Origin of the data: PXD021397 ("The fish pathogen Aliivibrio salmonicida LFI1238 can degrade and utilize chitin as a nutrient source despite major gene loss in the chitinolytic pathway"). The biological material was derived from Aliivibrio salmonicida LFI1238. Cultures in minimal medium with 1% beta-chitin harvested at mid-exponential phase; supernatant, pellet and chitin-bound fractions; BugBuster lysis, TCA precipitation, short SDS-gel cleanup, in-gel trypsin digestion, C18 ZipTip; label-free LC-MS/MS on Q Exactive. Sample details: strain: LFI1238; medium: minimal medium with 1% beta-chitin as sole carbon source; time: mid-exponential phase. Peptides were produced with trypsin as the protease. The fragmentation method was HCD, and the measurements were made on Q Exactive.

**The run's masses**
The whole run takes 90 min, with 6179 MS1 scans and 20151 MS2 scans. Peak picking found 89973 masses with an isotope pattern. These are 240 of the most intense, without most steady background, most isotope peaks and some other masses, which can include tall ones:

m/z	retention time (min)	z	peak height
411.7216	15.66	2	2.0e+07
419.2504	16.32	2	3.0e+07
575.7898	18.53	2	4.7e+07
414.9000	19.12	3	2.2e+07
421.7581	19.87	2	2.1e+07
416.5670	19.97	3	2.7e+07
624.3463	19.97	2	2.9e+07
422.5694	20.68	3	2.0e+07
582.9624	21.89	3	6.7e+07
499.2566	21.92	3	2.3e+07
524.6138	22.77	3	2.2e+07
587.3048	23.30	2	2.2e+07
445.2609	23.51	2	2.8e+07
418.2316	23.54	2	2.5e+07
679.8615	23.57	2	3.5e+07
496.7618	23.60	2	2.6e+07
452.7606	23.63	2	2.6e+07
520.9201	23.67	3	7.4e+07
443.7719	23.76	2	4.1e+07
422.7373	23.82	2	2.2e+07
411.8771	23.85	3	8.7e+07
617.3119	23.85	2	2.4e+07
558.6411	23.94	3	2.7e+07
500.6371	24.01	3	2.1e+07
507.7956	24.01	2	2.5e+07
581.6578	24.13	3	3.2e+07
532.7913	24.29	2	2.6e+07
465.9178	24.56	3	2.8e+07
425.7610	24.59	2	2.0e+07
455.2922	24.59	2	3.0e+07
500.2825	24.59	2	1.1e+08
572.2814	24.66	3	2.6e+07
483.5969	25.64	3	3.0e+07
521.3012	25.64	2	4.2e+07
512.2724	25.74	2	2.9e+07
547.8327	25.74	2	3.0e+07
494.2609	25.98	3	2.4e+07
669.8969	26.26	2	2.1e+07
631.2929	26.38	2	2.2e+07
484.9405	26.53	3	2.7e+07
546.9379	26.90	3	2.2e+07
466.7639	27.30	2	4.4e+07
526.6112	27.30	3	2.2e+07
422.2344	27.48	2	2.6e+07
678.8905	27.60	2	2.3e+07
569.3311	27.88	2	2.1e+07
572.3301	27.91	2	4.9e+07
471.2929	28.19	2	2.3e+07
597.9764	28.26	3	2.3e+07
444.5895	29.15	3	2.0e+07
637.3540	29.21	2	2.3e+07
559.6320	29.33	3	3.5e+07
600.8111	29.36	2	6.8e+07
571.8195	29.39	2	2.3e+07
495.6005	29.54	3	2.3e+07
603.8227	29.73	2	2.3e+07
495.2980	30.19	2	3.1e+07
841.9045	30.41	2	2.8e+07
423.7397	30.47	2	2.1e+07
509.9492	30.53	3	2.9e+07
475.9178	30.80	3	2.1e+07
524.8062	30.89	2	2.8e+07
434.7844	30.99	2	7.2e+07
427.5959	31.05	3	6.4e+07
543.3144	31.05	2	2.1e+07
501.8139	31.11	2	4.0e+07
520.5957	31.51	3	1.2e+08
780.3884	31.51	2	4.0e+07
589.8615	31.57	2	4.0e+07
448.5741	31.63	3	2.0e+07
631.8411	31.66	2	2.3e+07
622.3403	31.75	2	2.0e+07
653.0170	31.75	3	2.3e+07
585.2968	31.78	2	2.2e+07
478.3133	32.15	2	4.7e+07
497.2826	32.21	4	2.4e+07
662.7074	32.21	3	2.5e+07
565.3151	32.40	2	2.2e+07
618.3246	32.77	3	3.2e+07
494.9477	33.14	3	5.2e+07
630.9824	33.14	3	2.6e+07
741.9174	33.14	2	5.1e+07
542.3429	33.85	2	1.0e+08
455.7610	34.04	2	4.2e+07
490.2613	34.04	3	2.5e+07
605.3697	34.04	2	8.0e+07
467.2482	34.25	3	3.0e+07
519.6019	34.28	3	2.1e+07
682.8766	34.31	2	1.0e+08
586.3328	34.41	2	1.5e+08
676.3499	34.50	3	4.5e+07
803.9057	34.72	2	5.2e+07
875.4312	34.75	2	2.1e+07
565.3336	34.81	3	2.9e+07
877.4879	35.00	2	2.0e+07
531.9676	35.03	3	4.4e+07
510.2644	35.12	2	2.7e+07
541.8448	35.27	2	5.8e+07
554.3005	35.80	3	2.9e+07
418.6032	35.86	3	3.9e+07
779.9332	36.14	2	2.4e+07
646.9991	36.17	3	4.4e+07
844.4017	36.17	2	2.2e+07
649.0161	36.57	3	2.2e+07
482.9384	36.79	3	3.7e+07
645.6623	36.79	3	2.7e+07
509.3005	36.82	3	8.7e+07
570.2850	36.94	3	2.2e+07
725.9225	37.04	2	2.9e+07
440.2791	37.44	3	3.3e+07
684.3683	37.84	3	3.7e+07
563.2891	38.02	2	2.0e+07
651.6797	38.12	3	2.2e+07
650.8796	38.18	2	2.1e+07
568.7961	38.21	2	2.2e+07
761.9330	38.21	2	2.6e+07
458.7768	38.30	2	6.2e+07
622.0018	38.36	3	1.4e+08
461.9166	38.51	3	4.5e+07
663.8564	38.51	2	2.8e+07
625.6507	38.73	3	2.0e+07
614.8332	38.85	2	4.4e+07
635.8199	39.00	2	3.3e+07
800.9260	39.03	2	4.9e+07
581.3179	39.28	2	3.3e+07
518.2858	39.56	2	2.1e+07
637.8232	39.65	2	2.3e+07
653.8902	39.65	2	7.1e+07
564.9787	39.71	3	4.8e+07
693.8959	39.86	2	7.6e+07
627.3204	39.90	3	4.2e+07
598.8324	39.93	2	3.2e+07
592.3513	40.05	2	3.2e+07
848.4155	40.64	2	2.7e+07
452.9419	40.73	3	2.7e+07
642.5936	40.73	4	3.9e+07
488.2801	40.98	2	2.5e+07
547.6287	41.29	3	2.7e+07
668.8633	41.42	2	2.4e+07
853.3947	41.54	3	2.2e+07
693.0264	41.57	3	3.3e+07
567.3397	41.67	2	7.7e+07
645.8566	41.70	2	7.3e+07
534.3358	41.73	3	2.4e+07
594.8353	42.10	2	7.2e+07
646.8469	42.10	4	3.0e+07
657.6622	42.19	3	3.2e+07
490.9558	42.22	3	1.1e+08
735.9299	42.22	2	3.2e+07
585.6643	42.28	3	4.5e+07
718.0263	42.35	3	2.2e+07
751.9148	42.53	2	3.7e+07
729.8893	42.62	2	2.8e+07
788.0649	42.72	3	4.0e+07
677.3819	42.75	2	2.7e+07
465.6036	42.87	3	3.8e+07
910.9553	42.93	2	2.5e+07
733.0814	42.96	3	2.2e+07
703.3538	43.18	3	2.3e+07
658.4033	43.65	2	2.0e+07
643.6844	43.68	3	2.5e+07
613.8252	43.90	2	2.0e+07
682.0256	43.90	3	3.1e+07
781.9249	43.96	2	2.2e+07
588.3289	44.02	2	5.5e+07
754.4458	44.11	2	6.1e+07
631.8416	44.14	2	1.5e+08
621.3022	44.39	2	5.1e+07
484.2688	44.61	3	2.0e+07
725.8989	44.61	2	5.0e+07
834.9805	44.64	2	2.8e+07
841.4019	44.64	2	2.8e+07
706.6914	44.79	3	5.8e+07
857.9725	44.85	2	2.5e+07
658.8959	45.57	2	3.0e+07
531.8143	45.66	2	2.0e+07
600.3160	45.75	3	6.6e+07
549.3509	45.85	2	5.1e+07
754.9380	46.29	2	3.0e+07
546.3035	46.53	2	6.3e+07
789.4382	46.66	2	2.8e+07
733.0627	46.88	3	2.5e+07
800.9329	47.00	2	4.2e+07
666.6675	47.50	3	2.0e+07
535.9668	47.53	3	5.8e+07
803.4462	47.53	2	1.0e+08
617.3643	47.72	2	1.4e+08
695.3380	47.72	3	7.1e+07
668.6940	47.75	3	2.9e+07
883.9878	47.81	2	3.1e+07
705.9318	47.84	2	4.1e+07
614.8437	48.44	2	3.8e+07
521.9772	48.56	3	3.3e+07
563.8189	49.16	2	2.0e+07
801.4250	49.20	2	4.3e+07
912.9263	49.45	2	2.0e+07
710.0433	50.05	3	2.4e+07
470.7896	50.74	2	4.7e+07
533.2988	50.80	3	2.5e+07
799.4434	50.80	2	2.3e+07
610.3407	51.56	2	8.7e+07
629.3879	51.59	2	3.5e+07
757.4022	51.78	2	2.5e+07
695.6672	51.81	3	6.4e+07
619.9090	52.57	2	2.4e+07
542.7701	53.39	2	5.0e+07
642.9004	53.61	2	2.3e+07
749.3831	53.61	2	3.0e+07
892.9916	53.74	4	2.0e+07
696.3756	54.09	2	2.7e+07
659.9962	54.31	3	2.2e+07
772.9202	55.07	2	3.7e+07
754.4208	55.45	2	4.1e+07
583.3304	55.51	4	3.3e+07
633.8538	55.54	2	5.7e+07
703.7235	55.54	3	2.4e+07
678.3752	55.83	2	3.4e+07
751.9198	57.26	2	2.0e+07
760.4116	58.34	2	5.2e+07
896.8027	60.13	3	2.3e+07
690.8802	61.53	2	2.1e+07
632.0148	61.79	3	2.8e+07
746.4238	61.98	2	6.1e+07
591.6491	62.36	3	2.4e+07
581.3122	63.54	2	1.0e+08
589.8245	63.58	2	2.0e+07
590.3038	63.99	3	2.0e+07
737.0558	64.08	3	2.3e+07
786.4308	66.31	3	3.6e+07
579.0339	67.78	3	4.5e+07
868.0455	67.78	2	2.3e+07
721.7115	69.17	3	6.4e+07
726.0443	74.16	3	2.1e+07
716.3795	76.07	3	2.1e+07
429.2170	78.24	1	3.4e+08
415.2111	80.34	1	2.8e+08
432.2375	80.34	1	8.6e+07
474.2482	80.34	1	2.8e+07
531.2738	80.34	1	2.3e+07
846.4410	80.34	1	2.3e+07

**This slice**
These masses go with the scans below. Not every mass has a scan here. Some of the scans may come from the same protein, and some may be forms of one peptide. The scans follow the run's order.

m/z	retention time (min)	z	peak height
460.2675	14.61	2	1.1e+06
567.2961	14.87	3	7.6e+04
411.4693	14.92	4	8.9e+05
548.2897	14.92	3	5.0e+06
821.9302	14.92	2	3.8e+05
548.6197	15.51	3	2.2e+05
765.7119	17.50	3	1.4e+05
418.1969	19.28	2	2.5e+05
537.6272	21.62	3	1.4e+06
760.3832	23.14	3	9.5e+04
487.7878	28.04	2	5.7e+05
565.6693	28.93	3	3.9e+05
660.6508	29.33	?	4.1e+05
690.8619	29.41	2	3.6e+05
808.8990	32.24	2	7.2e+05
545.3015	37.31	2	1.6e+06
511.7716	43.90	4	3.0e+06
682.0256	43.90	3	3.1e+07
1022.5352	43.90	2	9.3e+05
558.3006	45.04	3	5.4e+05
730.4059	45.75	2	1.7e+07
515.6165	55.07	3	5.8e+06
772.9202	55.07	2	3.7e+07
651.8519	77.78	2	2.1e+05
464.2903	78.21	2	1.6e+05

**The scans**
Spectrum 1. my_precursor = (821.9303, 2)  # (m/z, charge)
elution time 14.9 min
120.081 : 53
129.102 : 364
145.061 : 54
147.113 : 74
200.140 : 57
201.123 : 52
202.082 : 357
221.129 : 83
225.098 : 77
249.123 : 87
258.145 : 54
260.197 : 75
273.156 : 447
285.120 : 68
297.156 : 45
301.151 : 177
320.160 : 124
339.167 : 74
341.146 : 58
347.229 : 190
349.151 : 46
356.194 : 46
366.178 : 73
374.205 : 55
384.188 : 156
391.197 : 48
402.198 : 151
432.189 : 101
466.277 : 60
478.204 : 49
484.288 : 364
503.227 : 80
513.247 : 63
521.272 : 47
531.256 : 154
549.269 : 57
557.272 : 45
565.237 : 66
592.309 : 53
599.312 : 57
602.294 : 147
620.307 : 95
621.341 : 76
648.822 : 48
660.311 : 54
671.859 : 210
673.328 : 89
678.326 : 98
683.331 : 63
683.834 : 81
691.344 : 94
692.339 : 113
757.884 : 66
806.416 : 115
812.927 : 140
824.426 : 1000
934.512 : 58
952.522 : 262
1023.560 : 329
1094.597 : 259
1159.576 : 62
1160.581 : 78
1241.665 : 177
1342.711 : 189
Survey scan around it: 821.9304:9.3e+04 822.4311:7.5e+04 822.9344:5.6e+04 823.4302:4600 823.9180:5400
Likeliest peptide: SGGVTFAAKPQDHSLK
Conf.: 99%
Also possible: -
Assignments:
147.113  y1
260.197  y2
347.229  y3
484.288  y4
599.312  y5
824.426  y7
952.522  y8
1023.560  y9
1094.597  y10
1241.665  y11
621.341  y11 2+
1342.711  y12
671.859  y12 2+
145.061  b2
202.082  b3
301.151  b4
402.198  b5
549.269  b6
620.307  b7
691.344  b8
1159.576  b12
648.822  b13 2+
692.339  b14 2+
129.102  y1-H2O
466.277  y4-H2O
806.416  y7-H2O
934.512  y8-H2O
384.188  b5-H2O
531.256  b6-H2O
602.294  b7-H2O
673.328  b8-H2O
683.331  b14-H2O 2+
273.156  a4
374.205  a5
521.272  a6
592.309  a7
812.927  precursor-H2O 2+
200.140  internal AK
201.123  internal VT
221.129  internal TF-CO
225.098  internal HS
249.123  internal TF
258.145  internal GVT
320.160  internal TFA
341.146  internal PQD
391.197  internal TFAA
478.204  internal PQDH
565.237  internal PQDHS
678.326  internal PQDHSL
120.081  imm. F
683.834  b14-H2O 2+ 13C
1160.581  b12 13C

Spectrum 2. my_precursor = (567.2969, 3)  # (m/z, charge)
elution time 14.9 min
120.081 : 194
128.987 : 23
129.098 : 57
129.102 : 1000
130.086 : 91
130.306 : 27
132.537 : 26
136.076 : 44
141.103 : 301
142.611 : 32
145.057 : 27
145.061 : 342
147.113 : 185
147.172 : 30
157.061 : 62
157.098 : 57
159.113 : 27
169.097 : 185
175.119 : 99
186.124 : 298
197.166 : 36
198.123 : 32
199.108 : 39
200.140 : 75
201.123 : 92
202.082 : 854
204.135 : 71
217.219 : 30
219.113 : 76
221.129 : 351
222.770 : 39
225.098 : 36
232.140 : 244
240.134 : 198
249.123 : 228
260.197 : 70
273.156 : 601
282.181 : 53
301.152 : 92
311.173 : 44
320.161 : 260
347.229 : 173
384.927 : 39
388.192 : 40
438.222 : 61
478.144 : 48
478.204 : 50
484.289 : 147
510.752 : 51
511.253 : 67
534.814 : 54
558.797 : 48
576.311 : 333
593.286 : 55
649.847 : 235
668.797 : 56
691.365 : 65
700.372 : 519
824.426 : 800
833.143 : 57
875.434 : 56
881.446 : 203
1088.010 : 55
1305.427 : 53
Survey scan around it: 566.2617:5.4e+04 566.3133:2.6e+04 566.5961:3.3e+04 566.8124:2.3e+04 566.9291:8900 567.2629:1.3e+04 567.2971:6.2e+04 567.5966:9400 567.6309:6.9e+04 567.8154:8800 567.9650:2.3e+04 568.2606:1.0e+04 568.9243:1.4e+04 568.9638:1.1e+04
Against scan 1, the neutral mass is about 57.02 Da heavier. Recurring here: that scan's b2, b3, b4, y1, y2, y3, y4 and y7. Moved by the same mass, divided by the ion's charge: that scan's y11 2+ to 649.847, y12 2+ to 700.372.
Likeliest peptide: SGGVTFAAK[+57.0215]PQDHSLK
Conf.: 70%
Also possible: -
Assignments:
147.113  y1
260.197  y2
347.229  y3
484.289  y4
824.426  y7
576.311  y10 2+
649.847  y11 2+
700.372  y12 2+
145.061  b2
202.082  b3
301.152  b4
129.102  y1-H2O
130.086  y1-NH3
691.365  y12-H2O 2+
273.156  a4
157.098  internal GV
201.123  internal VT
219.113  internal FA
221.129  internal TF-CO
225.098  internal HS
249.123  internal TF
320.161  internal TFA
478.204  internal PQDH
120.081  imm. F

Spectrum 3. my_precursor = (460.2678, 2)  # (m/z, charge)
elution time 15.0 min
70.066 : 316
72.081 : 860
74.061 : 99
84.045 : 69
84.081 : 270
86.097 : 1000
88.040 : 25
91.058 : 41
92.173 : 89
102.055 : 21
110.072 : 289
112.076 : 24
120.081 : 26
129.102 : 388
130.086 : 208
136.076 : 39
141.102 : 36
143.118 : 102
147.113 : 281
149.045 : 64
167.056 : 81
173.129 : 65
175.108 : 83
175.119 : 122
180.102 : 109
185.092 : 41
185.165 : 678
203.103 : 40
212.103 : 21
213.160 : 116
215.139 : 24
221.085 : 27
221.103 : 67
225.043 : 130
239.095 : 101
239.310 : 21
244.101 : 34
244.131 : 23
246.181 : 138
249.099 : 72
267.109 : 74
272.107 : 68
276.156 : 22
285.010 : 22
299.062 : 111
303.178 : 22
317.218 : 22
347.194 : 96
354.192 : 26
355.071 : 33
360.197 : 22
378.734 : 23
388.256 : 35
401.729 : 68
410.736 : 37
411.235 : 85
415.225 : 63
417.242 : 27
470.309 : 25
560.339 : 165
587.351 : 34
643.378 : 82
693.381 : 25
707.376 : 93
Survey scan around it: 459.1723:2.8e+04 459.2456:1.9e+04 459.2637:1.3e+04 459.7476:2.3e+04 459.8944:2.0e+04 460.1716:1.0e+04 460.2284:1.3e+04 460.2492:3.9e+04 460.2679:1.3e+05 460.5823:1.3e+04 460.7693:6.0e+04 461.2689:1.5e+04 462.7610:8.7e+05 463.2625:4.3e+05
Likeliest peptide: VLM[+15.9949]TAAAVK
Conf.: 99%
Also possible: -
Assignments:
147.113  y1
246.181  y2
317.218  y3
388.256  y4
560.339  y6
707.376  y7
354.192  y7 2+
410.736  y8 2+
213.160  b2
360.197  b3
129.102  y1-H2O
130.086  y1-NH3
643.378  y7-CH4SO
378.734  y8-CH4SO 2+
401.729  y8-H2O 2+
185.165  a2
244.131  internal TAA
72.081  imm. V
74.061  imm. T
84.081  imm. K-NH3
86.097  imm. L/I

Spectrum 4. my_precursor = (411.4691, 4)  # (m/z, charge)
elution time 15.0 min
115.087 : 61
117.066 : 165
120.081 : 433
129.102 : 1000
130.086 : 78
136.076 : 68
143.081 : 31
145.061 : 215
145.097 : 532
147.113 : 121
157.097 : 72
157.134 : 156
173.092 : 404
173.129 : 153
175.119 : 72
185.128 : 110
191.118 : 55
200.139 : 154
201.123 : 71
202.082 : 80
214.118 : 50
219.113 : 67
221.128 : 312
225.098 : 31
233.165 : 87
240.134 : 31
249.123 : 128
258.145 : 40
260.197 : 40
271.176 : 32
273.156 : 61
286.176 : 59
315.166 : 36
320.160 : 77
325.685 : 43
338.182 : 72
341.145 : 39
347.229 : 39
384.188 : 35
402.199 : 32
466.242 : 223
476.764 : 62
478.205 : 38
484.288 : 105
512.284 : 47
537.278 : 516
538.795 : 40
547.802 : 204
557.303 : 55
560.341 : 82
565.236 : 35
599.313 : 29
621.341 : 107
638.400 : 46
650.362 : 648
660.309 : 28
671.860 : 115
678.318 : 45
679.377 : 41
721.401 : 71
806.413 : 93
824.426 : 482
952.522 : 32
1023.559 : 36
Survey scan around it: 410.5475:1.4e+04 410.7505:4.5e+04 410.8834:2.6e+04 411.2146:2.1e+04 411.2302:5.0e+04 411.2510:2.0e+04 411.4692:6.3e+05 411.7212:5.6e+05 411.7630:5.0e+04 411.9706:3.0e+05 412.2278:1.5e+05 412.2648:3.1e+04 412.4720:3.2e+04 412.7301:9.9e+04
The same neutral mass as scan 1, in a different charge state and at about the same time. Recurring here: that scan's y3, y4, y5, y7, y8, y9, y11 2+ and y12 2+.
Likeliest peptide: SGGVTFAAKPQDHSLK
Conf.: 99%
Also possible: -
Assignments:
147.113  y1
260.197  y2
347.229  y3
484.288  y4
599.313  y5
824.426  y7
952.522  y8
476.764  y8 2+
1023.559  y9
512.284  y9 2+
547.802  y10 2+
621.341  y11 2+
671.860  y12 2+
721.401  y13 2+
145.061  b2
202.082  b3
402.199  b5
129.102  y1-H2O
130.086  y1-NH3
806.413  y7-H2O
538.795  y10-H2O 2+
384.188  b5-H2O
117.066  a2
214.118  internal GGV
240.134  internal GVT-H2O
258.145  internal GVT
271.176  internal AAK
315.166  internal GGVT
320.160  internal TFA
338.182  internal HSL
341.145  internal PQD
478.205  internal PQDH
565.236  internal PQDHS
678.318  internal PQDHSL
120.081  imm. F

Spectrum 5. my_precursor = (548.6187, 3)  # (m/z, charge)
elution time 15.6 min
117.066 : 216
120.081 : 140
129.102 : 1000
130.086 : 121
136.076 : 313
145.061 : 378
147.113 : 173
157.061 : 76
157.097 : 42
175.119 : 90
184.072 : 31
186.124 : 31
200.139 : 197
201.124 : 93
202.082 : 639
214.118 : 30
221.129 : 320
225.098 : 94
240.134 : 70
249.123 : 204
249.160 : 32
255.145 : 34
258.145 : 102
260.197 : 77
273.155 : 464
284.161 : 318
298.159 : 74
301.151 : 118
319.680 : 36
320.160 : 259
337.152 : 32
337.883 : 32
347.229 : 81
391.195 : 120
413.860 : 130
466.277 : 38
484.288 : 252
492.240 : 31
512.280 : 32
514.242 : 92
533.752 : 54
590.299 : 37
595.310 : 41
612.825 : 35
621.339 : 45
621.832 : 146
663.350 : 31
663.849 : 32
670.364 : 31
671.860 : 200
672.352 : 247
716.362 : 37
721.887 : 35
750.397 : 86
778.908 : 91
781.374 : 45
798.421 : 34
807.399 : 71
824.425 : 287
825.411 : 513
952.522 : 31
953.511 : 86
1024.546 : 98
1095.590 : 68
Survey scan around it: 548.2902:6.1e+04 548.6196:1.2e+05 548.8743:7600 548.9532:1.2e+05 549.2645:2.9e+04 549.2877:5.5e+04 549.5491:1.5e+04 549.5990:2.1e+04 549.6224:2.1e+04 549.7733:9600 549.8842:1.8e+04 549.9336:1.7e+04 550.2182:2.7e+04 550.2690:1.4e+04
Against scan 4, the neutral mass is about 0.99 Da heavier. Shared peaks include scan 4's b2, b3, y1, y2, y3 and y4. Moved by the same mass, divided by the ion's charge: that scan's y7 to 825.411, y8 to 953.511, y9 to 1024.546, y11 2+ to 621.832, y12 2+ to 672.352.
Likeliest peptide: SGGVTFAAKPQ[+0.9840]DHSLK
Conf.: 95%
Also possible: -
Assignments:
147.113  y1
260.197  y2
347.229  y3
484.288  y4
825.411  y7
953.511  y8
1024.546  y9
1095.590  y10
621.832  y11 2+
672.352  y12 2+
721.887  y13 2+
750.397  y14 2+
778.908  y15 2+
145.061  b2
202.082  b3
301.151  b4
129.102  y1-H2O
130.086  y1-NH3
466.277  y4-H2O
807.399  y7-H2O
612.825  y11-H2O 2+
663.350  y12-H2O 2+
184.072  b3-H2O
117.066  a2
273.155  a4
157.097  internal GV
200.139  internal AK
201.124  internal VT
214.118  internal GGV
221.129  internal TF-CO
225.098  internal HS
240.134  internal GVT-H2O
249.123  internal TF
258.145  internal GVT
320.160  internal TFA
391.195  internal TFAA
120.081  imm. F
663.849  y12-H2O 2+ 13C

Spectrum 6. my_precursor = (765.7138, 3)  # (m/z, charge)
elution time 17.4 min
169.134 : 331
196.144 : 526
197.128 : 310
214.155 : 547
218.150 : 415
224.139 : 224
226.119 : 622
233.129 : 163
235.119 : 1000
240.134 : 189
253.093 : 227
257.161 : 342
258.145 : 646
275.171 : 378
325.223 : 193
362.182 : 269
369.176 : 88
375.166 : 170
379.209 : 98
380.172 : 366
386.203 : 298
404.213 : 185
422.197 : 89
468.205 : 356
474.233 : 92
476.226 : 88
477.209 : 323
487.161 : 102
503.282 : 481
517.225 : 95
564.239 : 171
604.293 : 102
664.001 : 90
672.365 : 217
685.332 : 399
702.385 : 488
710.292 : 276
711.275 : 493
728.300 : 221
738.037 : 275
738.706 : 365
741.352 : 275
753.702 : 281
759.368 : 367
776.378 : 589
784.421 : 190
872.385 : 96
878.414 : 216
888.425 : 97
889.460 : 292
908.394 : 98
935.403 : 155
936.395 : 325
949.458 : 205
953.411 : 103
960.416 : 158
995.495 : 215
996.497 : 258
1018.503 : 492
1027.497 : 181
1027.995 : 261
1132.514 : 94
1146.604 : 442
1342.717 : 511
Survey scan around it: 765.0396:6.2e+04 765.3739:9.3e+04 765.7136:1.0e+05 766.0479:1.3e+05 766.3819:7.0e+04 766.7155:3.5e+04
Likeliest peptide: QIHDSM[+15.9949]PQPVKELGTDVEQK
Conf.: 99%
Also possible: -
Assignments:
275.171  y2
404.213  y3
503.282  y4
776.378  y7
889.460  y8
1018.503  y9
1146.604  y10
1342.717  y12
784.421  y14 2+
1027.497  y18 2+
685.332  y18 3+
379.209  b3
728.300  b6
953.411  b8
477.209  b8 2+
257.161  y2-H2O
258.145  y2-NH3
386.203  y3-H2O
995.495  y18-CH4SO 2+
224.139  b2-H2O
362.182  b3-NH3
476.226  b4-H2O
564.239  b5-NH3
710.292  b6-H2O
711.275  b6-NH3
935.403  b8-H2O
936.395  b8-NH3
468.205  b8-H2O 2+
517.225  b9-NH3 2+
1132.514  b10-NH3
888.425  b16-NH3 2+
214.155  a2
169.134  internal PV-CO
197.128  internal PV
226.119  internal PQ
253.093  internal HD
325.223  internal PVK
487.161  internal HDSM[+15.9949]
1027.995  y18 2+ 13C

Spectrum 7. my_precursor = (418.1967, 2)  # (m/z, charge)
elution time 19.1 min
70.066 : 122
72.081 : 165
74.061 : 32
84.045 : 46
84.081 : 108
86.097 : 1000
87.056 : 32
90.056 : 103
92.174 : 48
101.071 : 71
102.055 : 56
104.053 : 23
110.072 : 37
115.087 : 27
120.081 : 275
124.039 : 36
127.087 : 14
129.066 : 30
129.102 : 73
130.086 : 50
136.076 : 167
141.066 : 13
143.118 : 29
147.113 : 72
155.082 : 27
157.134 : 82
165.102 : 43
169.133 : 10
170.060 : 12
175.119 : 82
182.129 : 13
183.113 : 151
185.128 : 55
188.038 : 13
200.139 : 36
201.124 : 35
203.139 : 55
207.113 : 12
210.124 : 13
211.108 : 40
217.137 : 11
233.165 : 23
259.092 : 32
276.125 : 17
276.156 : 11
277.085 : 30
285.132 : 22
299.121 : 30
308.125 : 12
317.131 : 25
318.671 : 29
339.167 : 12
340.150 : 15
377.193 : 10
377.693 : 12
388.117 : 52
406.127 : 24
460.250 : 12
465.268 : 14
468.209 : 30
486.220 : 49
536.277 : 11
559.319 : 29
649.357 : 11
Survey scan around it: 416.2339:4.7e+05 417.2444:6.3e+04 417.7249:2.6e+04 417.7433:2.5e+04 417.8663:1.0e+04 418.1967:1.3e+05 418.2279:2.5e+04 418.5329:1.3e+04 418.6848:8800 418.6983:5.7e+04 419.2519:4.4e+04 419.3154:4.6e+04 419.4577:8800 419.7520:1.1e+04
Likeliest peptide: QVEEM[+15.9949]LA
Conf.: 98%
Also possible: -
Assignments:
90.056  y1
203.139  y2
486.220  b4
185.128  y2-H2O
210.124  b2-H2O
211.108  b2-NH3
339.167  b3-H2O
340.150  b3-NH3
468.209  b4-H2O
101.071  a1
200.139  a2
259.092  internal EE
277.085  internal EM[+15.9949]
388.117  internal EEM[+15.9949]-H2O
406.127  internal EEM[+15.9949]
72.081  imm. V
84.045  imm. E-H2O
86.097  imm. L/I
102.055  imm. E
104.053  imm. M

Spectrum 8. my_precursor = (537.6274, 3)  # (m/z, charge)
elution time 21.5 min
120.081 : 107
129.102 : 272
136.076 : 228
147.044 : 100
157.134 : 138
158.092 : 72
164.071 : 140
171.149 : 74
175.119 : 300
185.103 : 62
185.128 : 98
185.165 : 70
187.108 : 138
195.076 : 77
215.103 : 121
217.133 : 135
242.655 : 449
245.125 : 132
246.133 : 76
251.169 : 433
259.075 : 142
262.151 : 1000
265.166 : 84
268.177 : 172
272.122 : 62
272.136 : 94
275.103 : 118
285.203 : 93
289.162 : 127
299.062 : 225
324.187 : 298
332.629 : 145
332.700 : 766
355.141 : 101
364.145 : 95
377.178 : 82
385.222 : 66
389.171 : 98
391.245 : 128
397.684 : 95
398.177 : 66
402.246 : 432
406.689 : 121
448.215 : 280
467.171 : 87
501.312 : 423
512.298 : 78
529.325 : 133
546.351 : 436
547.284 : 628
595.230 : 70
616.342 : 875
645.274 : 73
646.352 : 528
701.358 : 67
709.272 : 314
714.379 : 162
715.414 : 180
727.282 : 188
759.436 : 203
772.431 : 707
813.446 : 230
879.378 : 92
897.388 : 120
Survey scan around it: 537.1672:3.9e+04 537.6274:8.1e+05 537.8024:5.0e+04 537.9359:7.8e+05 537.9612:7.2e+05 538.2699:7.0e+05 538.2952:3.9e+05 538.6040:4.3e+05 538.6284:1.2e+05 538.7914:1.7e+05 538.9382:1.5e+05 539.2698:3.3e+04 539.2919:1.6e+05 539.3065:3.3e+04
Likeliest peptide: unassigned
A peptide near this m/z would explain some peaks: EM[+15.9949]AHQNIGVDVLNR/3 at m/z 537.94, with y1 175.119, y2 289.162, y3 402.246, y4 501.312, y5 616.342, y6 715.414, b6 727.282, y7 772.431, b8 897.388

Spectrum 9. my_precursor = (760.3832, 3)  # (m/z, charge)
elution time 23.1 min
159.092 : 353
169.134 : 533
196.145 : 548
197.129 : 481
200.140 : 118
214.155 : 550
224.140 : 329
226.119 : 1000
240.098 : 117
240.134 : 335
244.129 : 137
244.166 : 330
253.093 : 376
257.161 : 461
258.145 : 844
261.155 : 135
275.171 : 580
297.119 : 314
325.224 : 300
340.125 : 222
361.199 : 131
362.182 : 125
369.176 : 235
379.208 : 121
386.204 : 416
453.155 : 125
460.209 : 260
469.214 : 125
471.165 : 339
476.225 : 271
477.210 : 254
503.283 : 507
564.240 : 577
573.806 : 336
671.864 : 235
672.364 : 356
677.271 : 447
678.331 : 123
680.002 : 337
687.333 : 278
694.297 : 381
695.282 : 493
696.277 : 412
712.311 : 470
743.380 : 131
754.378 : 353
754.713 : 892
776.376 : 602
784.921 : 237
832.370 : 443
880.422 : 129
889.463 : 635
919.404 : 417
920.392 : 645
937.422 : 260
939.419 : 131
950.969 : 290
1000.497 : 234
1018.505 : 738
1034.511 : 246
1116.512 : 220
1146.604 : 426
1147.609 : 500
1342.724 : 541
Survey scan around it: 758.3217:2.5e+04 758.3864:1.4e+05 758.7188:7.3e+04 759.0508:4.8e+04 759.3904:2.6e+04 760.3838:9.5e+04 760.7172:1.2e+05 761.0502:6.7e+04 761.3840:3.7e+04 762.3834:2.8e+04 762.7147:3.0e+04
Relative to scan 6, the neutral mass is about 15.99 Da lighter. Recurring here: scan 6's b3, y2, y4, y7, y8, y9, y10 and y12. Moved by the same mass, divided by the ion's charge: that scan's b6 to 712.311, b8 to 937.422, b8 2+ to 469.214, y18 3+ to 680.002.
Likeliest peptide: QIHDSMPQPVKELGTDVEQK
Conf.: 90%
Also possible: -
Assignments:
275.171  y2
503.283  y4
776.376  y7
889.463  y8
1018.505  y9
1146.604  y10
573.806  y10 2+
1342.724  y12
671.864  y12 2+
950.969  y17 2+
680.002  y18 3+
379.208  b3
712.311  b6
937.422  b8
469.214  b8 2+
257.161  y2-H2O
258.145  y2-NH3
386.204  y3-H2O
1000.497  y9-H2O
224.140  b2-H2O
361.199  b3-H2O
362.182  b3-NH3
476.225  b4-H2O
477.210  b4-NH3
564.240  b5-NH3
694.297  b6-H2O
695.282  b6-NH3
919.404  b8-H2O
920.392  b8-NH3
460.209  b8-H2O 2+
1116.512  b10-NH3
687.333  b12-NH3 2+
743.380  b13-H2O 2+
880.422  b16-NH3 2+
214.155  a2
754.378  precursor-H2O 3+
754.713  precursor-NH3 3+
169.134  internal PV-CO
197.129  internal PV
226.119  internal PQ
253.093  internal HD
325.224  internal PVK
340.125  internal HDS
471.165  internal HDSM
672.364  y12 2+ 13C
1147.609  y10 13C

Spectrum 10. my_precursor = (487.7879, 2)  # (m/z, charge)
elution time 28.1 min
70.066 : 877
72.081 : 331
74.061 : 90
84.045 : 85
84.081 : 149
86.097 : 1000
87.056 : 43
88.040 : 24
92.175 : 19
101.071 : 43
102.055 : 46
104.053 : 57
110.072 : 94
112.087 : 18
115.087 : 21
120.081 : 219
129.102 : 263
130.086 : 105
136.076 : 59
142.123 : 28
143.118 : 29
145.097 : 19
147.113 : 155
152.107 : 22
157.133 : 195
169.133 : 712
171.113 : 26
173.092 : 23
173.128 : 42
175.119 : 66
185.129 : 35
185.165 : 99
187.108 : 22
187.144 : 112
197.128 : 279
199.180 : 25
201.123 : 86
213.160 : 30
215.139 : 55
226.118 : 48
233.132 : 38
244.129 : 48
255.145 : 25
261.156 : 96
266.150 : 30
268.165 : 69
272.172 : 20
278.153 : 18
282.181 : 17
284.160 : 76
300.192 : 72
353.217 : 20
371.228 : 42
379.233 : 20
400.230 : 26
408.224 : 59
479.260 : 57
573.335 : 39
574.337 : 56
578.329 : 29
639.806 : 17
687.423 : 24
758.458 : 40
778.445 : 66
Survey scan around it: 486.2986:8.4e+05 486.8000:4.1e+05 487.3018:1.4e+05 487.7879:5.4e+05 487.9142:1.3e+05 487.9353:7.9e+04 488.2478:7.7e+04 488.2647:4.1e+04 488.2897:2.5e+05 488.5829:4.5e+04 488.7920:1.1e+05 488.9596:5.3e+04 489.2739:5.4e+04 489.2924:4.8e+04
Likeliest peptide: PVSLVAFNK
Conf.: 99%
Also possible: -
Assignments:
147.113  y1
261.156  y2
408.224  y3
479.260  y4
578.329  y5
778.445  y7
197.128  b2
284.160  b3
129.102  y1-H2O
130.086  y1-NH3
244.129  y2-NH3
266.150  b3-H2O
379.233  b4-H2O
169.133  a2
143.118  internal VA-CO
171.113  internal VA
173.128  internal SL-CO
185.165  internal LV-CO
187.108  internal VS
201.123  internal SL
213.160  internal LV
282.181  internal VSL-H2O
300.192  internal VSL
371.228  internal SLVA
70.066  imm. P
72.081  imm. V
84.081  imm. K-NH3
86.097  imm. L/I
87.056  imm. N
120.081  imm. F

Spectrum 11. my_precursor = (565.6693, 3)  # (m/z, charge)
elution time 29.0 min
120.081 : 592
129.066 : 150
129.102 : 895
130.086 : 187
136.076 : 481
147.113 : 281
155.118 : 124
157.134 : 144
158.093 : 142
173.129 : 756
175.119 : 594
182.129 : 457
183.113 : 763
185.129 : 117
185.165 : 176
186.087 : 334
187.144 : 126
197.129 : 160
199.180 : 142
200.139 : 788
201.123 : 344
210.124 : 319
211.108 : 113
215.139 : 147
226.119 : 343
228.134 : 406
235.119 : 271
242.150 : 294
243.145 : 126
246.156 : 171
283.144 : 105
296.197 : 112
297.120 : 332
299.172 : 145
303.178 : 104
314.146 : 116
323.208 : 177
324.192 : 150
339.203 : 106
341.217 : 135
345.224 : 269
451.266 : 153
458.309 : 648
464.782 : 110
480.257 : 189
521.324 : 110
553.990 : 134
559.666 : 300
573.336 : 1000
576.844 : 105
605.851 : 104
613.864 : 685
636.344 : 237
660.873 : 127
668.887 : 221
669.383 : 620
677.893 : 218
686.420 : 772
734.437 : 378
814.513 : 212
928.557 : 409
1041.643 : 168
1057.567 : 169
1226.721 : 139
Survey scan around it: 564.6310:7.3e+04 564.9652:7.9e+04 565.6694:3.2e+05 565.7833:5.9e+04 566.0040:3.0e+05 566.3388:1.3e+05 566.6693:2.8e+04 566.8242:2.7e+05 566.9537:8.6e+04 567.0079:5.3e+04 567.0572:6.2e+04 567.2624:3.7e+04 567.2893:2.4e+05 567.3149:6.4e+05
Likeliest peptide: QVIQGQLNKLDIVAR
Conf.: 99%
Also possible: -
Assignments:
175.119  y1
246.156  y2
345.224  y3
458.309  y4
573.336  y5
686.420  y6
814.513  y7
928.557  y8
464.782  y8 2+
1041.643  y9
521.324  y9 2+
1226.721  y11
613.864  y11 2+
677.893  y12 2+
734.437  y13 2+
228.134  b2
341.217  b3
158.093  y1-NH3
576.844  y10-NH3 2+
668.887  y12-H2O 2+
210.124  b2-H2O
211.108  b2-NH3
323.208  b3-H2O
324.192  b3-NH3
451.266  b4-H2O
636.344  b6-H2O
200.139  a2
559.666  precursor-H2O 3+
186.087  internal QG
242.150  internal IQ
243.145  internal NK
299.172  internal IQG
314.146  internal QGQ

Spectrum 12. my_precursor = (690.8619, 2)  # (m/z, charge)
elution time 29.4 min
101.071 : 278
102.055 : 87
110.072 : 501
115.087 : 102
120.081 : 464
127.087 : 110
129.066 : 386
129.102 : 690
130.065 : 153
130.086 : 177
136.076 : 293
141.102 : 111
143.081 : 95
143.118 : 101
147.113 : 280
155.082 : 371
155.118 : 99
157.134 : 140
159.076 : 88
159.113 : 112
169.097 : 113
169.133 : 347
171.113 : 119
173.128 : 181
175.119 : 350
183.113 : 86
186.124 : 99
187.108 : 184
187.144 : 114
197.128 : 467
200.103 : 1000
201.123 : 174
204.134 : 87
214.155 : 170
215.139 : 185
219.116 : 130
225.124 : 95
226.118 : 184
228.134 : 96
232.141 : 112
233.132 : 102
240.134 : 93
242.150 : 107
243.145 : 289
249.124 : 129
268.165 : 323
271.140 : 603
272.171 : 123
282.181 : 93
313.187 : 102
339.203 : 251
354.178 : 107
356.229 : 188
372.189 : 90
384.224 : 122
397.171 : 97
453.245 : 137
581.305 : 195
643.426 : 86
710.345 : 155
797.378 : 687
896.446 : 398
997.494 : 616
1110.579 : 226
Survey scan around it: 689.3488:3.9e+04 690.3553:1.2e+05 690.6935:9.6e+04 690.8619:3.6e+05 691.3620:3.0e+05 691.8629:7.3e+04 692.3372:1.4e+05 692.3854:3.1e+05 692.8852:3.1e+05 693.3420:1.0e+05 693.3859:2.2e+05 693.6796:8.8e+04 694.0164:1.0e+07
Likeliest peptide: GAAALTVSETTFGR
Conf.: 99%
Also possible: -
Assignments:
175.119  y1
232.141  y2
581.305  y5
710.345  y6
797.378  y7
896.446  y8
997.494  y9
1110.579  y10
129.066  b2
200.103  b3
271.140  b4
384.224  b5
101.071  a2
243.145  a4
356.229  a5
102.055  imm. E
120.081  imm. F

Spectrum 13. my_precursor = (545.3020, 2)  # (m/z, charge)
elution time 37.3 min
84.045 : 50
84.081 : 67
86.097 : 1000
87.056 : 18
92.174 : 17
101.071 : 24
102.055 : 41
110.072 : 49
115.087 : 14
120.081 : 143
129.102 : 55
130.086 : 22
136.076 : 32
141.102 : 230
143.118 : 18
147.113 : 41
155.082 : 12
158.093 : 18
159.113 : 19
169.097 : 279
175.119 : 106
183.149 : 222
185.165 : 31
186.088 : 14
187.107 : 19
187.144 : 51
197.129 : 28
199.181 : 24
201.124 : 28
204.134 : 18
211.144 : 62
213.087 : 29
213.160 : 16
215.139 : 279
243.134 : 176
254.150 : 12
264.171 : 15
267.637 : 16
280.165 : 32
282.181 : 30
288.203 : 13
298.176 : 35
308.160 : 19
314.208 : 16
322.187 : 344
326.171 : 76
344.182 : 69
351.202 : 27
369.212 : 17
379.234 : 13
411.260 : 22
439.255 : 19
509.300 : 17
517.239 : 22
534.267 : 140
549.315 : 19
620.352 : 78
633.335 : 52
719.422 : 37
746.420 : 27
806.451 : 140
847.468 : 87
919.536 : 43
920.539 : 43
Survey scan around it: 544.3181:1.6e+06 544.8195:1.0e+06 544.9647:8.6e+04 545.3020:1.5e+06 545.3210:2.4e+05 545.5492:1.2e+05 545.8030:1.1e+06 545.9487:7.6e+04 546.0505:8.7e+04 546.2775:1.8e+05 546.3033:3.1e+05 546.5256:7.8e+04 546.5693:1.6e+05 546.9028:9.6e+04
Likeliest peptide: IETLVPDFR
Conf.: 99%
Also possible: -
Assignments:
175.119  y1
322.187  y2
534.267  y4
267.637  y4 2+
633.335  y5
746.420  y6
847.468  y7
243.134  b2
344.182  b3
158.093  y1-NH3
517.239  y4-NH3
326.171  b3-H2O
439.255  b4-H2O
215.139  a2
185.165  internal LV-CO
197.129  internal VP
213.087  internal PD
213.160  internal LV
314.208  internal TLV
411.260  internal TLVP
84.045  imm. E-H2O
86.097  imm. L/I
102.055  imm. E
120.081  imm. F
Likely also present: APISVANFIR/2 at m/z 544.32, with b2 169.097, b3 282.181, y2 288.203, b4 369.212, y4 549.315, y5 620.352, y6 719.422, y7 806.451, y8 919.536

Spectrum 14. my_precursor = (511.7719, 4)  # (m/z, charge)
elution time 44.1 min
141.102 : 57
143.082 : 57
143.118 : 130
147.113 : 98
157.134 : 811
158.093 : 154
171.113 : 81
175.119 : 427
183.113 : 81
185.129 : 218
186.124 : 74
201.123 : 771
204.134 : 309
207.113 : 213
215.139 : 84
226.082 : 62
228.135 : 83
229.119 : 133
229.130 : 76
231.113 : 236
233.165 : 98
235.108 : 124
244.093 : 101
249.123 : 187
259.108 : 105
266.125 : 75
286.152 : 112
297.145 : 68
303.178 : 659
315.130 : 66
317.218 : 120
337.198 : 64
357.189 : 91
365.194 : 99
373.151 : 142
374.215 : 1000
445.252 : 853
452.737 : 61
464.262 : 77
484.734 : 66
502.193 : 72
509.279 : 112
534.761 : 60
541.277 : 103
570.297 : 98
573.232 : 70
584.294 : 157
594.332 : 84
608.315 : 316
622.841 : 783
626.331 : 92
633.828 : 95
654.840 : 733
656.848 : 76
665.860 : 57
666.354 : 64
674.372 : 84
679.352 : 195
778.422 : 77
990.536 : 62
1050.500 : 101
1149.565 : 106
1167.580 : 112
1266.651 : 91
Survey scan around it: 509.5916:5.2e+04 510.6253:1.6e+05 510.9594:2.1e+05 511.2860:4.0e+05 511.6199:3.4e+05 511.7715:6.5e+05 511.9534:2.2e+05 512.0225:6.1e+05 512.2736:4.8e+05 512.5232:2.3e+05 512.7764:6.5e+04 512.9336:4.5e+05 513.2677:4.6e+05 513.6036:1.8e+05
Likeliest peptide: EFNEALVHQVVVAYAAGAR
Conf.: 99%
Also possible: -
Assignments:
175.119  y1
303.178  y3
374.215  y4
445.252  y5
608.315  y6
679.352  y7
778.422  y8
534.761  b9 2+
1167.580  b10
584.294  b10 2+
1266.651  b11
633.828  b11 2+
158.093  y1-NH3
229.130  y2-NH3
286.152  y3-NH3
357.189  y4-NH3
259.108  b2-H2O
373.151  b3-H2O
502.193  b4-H2O
573.232  b5-H2O
1050.500  b9-H2O
1149.565  b10-H2O
249.123  a2
143.082  internal AA
143.118  internal VA-CO
157.134  internal AL-CO
171.113  internal VA
185.129  internal AL
207.113  internal AY-CO
226.082  internal NE-H2O
228.135  internal QV
235.108  internal AY
244.093  internal NE
266.125  internal HQ
315.130  internal NEA
365.194  internal VHQ
464.262  internal VHQV

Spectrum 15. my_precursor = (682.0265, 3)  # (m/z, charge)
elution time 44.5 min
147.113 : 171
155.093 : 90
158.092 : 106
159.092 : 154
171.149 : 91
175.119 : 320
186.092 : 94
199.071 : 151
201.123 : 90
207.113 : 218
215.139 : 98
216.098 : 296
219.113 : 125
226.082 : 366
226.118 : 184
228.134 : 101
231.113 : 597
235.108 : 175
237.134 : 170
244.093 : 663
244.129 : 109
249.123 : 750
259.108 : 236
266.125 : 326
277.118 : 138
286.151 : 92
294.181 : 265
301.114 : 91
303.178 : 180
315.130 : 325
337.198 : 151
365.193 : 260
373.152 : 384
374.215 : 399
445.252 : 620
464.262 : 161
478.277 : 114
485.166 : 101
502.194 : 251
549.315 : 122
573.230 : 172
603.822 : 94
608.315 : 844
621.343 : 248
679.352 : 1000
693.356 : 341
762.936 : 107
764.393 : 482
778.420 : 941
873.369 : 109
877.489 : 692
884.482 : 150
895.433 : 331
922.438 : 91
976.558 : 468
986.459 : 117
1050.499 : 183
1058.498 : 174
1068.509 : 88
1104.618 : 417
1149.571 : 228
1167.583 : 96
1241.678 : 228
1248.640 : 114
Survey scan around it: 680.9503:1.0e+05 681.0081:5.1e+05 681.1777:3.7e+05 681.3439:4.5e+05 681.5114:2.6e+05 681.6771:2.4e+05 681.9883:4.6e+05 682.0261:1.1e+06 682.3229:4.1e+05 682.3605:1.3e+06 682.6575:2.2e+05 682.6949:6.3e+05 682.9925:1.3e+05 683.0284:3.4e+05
The same neutral mass as scan 14, in a different charge state and at about the same time. The peaks in common include scan 14's b10, y1, y3, y4, y5, y6, y7 and y8.
Likeliest peptide: EFNEALVHQVVVAYAAGAR
Conf.: 99%
Also possible: -
Assignments:
175.119  y1
303.178  y3
374.215  y4
445.252  y5
608.315  y6
679.352  y7
778.420  y8
877.489  y9
976.558  y10
1104.618  y11
1241.678  y12
621.343  y12 2+
762.936  y15 2+
884.482  y17 2+
277.118  b2
1068.509  b9
1167.583  b10
158.092  y1-NH3
286.151  y3-NH3
259.108  b2-H2O
373.152  b3-H2O
502.194  b4-H2O
573.230  b5-H2O
922.438  b8-H2O
1050.499  b9-H2O
1149.571  b10-H2O
1248.640  b11-H2O
249.123  a2
207.113  internal AY-CO
216.098  internal NE-CO
226.082  internal NE-H2O
228.134  internal QV
235.108  internal AY
237.134  internal VH
244.093  internal NE
266.125  internal HQ
315.130  internal NEA
365.193  internal VHQ
464.262  internal VHQV
478.277  internal LVHQ

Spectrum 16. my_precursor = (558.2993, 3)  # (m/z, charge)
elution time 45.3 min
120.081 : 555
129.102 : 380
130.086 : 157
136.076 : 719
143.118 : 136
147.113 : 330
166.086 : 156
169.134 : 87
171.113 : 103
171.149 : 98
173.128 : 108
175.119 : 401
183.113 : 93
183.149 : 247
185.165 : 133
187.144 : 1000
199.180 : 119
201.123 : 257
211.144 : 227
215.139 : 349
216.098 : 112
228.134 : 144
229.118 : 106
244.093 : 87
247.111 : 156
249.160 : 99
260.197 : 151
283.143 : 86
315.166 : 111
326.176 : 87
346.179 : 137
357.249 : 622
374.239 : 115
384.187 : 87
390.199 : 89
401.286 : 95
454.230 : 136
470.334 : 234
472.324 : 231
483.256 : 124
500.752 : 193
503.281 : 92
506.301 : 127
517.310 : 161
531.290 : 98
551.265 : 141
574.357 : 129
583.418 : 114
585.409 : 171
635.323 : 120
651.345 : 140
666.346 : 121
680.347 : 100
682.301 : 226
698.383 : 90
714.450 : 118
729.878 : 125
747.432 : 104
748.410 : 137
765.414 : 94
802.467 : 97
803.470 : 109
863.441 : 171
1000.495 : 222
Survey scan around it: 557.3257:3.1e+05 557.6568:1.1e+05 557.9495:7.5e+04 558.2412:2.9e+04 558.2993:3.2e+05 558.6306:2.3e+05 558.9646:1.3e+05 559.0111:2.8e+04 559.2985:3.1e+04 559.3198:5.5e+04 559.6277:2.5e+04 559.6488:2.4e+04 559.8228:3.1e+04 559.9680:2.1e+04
Likeliest peptide: TLVM[+15.9949]VLHDINQAFR
Conf.: 99%
Also possible: -
Assignments:
175.119  y1
635.323  y5
748.410  y6
863.441  y7
1000.495  y8
500.752  y8 2+
680.347  y11 2+
729.878  y12 2+
215.139  b2
187.144  a2
346.179  internal VM[+15.9949]V
120.081  imm. F
Likely also present: VPTANVSVVDLTVNLK/3 at m/z 556.99, with y1 147.113, y2 260.197, y3 374.239, b5 483.256, y5 574.357, y7 802.467

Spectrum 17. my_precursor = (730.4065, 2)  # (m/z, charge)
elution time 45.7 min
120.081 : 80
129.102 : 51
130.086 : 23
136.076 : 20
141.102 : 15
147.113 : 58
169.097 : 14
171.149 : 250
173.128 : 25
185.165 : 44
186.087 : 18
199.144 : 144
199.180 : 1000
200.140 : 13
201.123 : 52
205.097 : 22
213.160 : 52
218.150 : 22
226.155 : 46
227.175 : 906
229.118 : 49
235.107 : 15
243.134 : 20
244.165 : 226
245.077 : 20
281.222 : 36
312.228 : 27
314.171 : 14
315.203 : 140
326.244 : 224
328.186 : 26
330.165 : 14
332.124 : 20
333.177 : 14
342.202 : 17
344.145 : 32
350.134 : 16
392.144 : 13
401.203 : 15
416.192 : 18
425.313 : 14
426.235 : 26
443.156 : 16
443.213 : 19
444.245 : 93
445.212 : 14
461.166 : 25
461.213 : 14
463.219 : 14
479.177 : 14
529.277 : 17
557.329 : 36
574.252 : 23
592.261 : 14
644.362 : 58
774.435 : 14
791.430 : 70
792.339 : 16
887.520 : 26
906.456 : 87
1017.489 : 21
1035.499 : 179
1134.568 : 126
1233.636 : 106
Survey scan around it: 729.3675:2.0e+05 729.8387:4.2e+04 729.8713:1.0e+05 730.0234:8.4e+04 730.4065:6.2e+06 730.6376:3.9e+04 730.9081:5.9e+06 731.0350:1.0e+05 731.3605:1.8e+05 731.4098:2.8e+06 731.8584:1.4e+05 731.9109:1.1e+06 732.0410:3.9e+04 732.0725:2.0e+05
Likeliest peptide: LIVVEDFSIEAPK
Conf.: 99%
Also possible: -
Assignments:
147.113  y1
244.165  y2
315.203  y3
444.245  y4
557.329  y5
644.362  y6
791.430  y7
906.456  y8
1035.499  y9
1134.568  y10
1233.636  y11
227.175  b2
326.244  b3
425.313  b4
129.102  y1-H2O
130.086  y1-NH3
226.155  y2-H2O
426.235  y4-H2O
314.171  y6-NH3 2+
1017.489  y9-H2O
199.180  a2
141.102  internal AP-CO
169.097  internal AP
171.149  internal VV-CO
173.128  internal SI-CO
185.165  internal IV-CO
199.144  internal VV
201.123  internal SI
213.160  internal IV
229.118  internal VE
235.107  internal FS
243.134  internal IE
245.077  internal ED
312.228  internal IVV
328.186  internal VVE
330.165  internal SIE
332.124  internal DFS-H2O
344.145  internal VED
350.134  internal DFS
392.144  internal EDF
401.203  internal SIEA
443.213  internal VVED
463.219  internal DFSI
479.177  internal EDFS
120.081  imm. F

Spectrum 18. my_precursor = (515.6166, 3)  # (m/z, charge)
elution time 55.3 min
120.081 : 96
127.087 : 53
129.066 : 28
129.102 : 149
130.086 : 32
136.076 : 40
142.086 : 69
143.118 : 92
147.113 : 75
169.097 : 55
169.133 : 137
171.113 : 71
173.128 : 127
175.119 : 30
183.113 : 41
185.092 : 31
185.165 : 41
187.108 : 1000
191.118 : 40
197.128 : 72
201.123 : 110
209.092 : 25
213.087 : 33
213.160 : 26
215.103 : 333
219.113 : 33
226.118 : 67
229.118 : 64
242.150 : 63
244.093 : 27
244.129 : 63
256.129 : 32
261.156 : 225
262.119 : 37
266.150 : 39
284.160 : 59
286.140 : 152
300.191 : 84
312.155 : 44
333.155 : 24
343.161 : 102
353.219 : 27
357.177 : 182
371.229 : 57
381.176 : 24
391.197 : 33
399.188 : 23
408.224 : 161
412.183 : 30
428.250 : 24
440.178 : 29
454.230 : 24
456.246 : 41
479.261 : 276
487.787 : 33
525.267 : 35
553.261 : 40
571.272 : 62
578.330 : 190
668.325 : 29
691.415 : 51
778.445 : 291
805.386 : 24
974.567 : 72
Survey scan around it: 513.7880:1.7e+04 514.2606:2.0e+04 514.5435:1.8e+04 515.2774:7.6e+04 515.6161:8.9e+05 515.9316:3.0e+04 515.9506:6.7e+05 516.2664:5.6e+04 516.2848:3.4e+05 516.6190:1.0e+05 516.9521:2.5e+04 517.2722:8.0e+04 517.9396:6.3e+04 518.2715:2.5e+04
Compared with scan 10, the neutral mass is about 570.27 Da heavier. Recurring here: scan 10's y1, y2, y3, y4, y5 and y7.
Likeliest peptide: DVAGIDPVSLVAFNK
Conf.: 99%
Also possible: -
Assignments:
147.113  y1
261.156  y2
408.224  y3
479.261  y4
578.330  y5
691.415  y6
778.445  y7
974.567  y9
487.787  y9 2+
215.103  b2
286.140  b3
343.161  b4
456.246  b5
571.272  b6
668.325  b7
129.102  y1-H2O
130.086  y1-NH3
244.129  y2-NH3
391.197  y3-NH3
553.261  b6-H2O
187.108  a2
428.250  a5
129.066  internal AG
143.118  internal VA-CO
169.133  internal PV-CO
171.113  internal VA
173.128  internal SL-CO
183.113  internal SL-H2O
185.092  internal DP-CO
185.165  internal LV-CO
191.118  internal AF-CO
197.128  internal PV
201.123  internal SL
213.087  internal DP
213.160  internal LV
219.113  internal AF
229.118  internal ID
242.150  internal AGI
262.119  internal FN
266.150  internal PVS-H2O
284.160  internal PVS
300.191  internal VSL
312.155  internal DPV
333.155  internal AFN
357.177  internal AGID
371.229  internal SLVA
399.188  internal DPVS
120.081  imm. F

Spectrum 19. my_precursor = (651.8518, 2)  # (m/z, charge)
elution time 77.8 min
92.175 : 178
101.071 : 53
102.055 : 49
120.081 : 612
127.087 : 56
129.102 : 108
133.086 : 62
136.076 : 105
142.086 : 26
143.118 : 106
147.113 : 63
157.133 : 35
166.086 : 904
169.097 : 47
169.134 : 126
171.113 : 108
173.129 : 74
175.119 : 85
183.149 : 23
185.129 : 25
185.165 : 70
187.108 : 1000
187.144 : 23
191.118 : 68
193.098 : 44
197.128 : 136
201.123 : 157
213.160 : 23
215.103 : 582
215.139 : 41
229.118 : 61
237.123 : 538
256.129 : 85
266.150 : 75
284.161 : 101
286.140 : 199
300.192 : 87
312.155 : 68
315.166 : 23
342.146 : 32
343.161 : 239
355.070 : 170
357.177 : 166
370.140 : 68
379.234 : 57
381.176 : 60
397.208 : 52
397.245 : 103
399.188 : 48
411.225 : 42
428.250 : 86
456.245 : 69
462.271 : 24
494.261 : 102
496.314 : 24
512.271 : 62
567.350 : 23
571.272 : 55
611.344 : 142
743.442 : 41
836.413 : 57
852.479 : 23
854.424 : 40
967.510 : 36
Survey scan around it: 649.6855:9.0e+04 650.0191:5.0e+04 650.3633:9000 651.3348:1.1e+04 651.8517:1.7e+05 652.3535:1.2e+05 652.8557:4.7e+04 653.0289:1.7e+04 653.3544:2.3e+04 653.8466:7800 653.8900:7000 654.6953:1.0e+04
Relative to scan 18, the neutral mass is about 242.14 Da lighter. Recurring here: that scan's b2, b3, b4, b5 and b6. Moved by the same mass: that scan's y3 to 166.086 (y1 here), y4 to 237.123 (y2 here).
Likeliest peptide: DVAGIDPVSLVAF
Conf.: 99%
Also possible: -
Assignments:
166.086  y1
237.123  y2
215.103  b2
286.140  b3
343.161  b4
456.245  b5
571.272  b6
854.424  b9
967.510  b10
836.413  b9-H2O
187.108  a2
315.166  a4
428.250  a5
143.118  internal VA-CO
169.134  internal PV-CO
171.113  internal VA
173.129  internal SL-CO
185.165  internal LV-CO
197.128  internal PV
201.123  internal SL
213.160  internal LV
229.118  internal ID
266.150  internal PVS-H2O
284.161  internal PVS
300.192  internal VSL
312.155  internal DPV
357.177  internal AGID
397.245  internal PVSL
399.188  internal DPVS
496.314  internal PVSLV
567.350  internal PVSLVA
120.081  imm. F

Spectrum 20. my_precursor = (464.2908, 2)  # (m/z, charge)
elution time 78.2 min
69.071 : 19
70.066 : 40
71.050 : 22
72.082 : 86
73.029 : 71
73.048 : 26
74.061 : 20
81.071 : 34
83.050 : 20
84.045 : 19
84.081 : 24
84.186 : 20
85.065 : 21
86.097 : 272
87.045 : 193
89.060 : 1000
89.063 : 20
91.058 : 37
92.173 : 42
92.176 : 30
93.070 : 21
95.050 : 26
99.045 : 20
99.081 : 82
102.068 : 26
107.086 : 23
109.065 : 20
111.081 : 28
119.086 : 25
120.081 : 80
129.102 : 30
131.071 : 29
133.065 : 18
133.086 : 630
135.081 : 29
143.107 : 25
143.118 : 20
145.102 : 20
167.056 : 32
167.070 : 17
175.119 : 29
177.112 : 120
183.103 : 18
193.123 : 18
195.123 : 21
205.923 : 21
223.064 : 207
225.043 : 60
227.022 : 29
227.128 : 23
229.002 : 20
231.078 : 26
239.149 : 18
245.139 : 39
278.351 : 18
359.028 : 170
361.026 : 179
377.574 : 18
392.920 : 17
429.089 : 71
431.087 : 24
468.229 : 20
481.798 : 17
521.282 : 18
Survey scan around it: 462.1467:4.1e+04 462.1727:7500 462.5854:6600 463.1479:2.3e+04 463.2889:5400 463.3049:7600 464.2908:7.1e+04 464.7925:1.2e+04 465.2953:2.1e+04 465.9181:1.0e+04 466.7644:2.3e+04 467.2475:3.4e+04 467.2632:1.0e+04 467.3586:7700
Likeliest peptide: none found

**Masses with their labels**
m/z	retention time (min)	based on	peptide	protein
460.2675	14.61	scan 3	VLM[+15.9949]TAAAVK	rplD
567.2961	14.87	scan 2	SGGVTFAAK[+57.0215]PQDHSLK (uncertain)	rplD, if the peptide is right
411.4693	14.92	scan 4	SGGVTFAAKPQDHSLK	rplD
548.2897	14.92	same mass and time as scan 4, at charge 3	SGGVTFAAKPQDHSLK	rplD
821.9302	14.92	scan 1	SGGVTFAAKPQDHSLK	rplD
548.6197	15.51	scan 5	SGGVTFAAKPQ[+0.9840]DHSLK	rplD
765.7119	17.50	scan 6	QIHDSM[+15.9949]PQPVKELGTDVEQK	ubiK
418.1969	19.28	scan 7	QVEEM[+15.9949]LA	rplD
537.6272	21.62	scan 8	unknown	-
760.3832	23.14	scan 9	QIHDSMPQPVKELGTDVEQK	ubiK
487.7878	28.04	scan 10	PVSLVAFNK	rplD
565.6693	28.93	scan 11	QVIQGQLNKLDIVAR	ubiK
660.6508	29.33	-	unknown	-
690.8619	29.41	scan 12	GAAALTVSETTFGR	rplD
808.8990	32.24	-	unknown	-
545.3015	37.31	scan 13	IETLVPDFR	lipA
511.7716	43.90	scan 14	EFNEALVHQVVVAYAAGAR	rplD
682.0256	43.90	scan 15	EFNEALVHQVVVAYAAGAR	rplD
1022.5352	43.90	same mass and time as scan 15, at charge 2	EFNEALVHQVVVAYAAGAR	rplD
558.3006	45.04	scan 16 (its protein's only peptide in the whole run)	TLVM[+15.9949]VLHDINQAFR	fepC (rests on one peptide)
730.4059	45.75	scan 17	LIVVEDFSIEAPK	rplD
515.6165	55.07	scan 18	DVAGIDPVSLVAFNK	rplD
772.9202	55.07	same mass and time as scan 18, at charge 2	DVAGIDPVSLVAFNK	rplD
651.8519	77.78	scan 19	DVAGIDPVSLVAF	rplD
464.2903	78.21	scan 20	unknown	-

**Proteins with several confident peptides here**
- Scans 1, 3, 4, 5, 7, 10, 12, 14, 15, 17, 18 and 19: 9 peptides of Large ribosomal subunit protein uL4 (rplD, B6EPS6). These scans cover residues 7-39, 79-94, 117-129 and 170-200 of its 200 residues. Scan 2 may belong here too.
- Scans 6, 9 and 11: 2 peptides of Ubiquinone biosynthesis accessory factor UbiK (ubiK, B6EP34). These scans cover residues 13-32 and 35-49 of its 83 residues.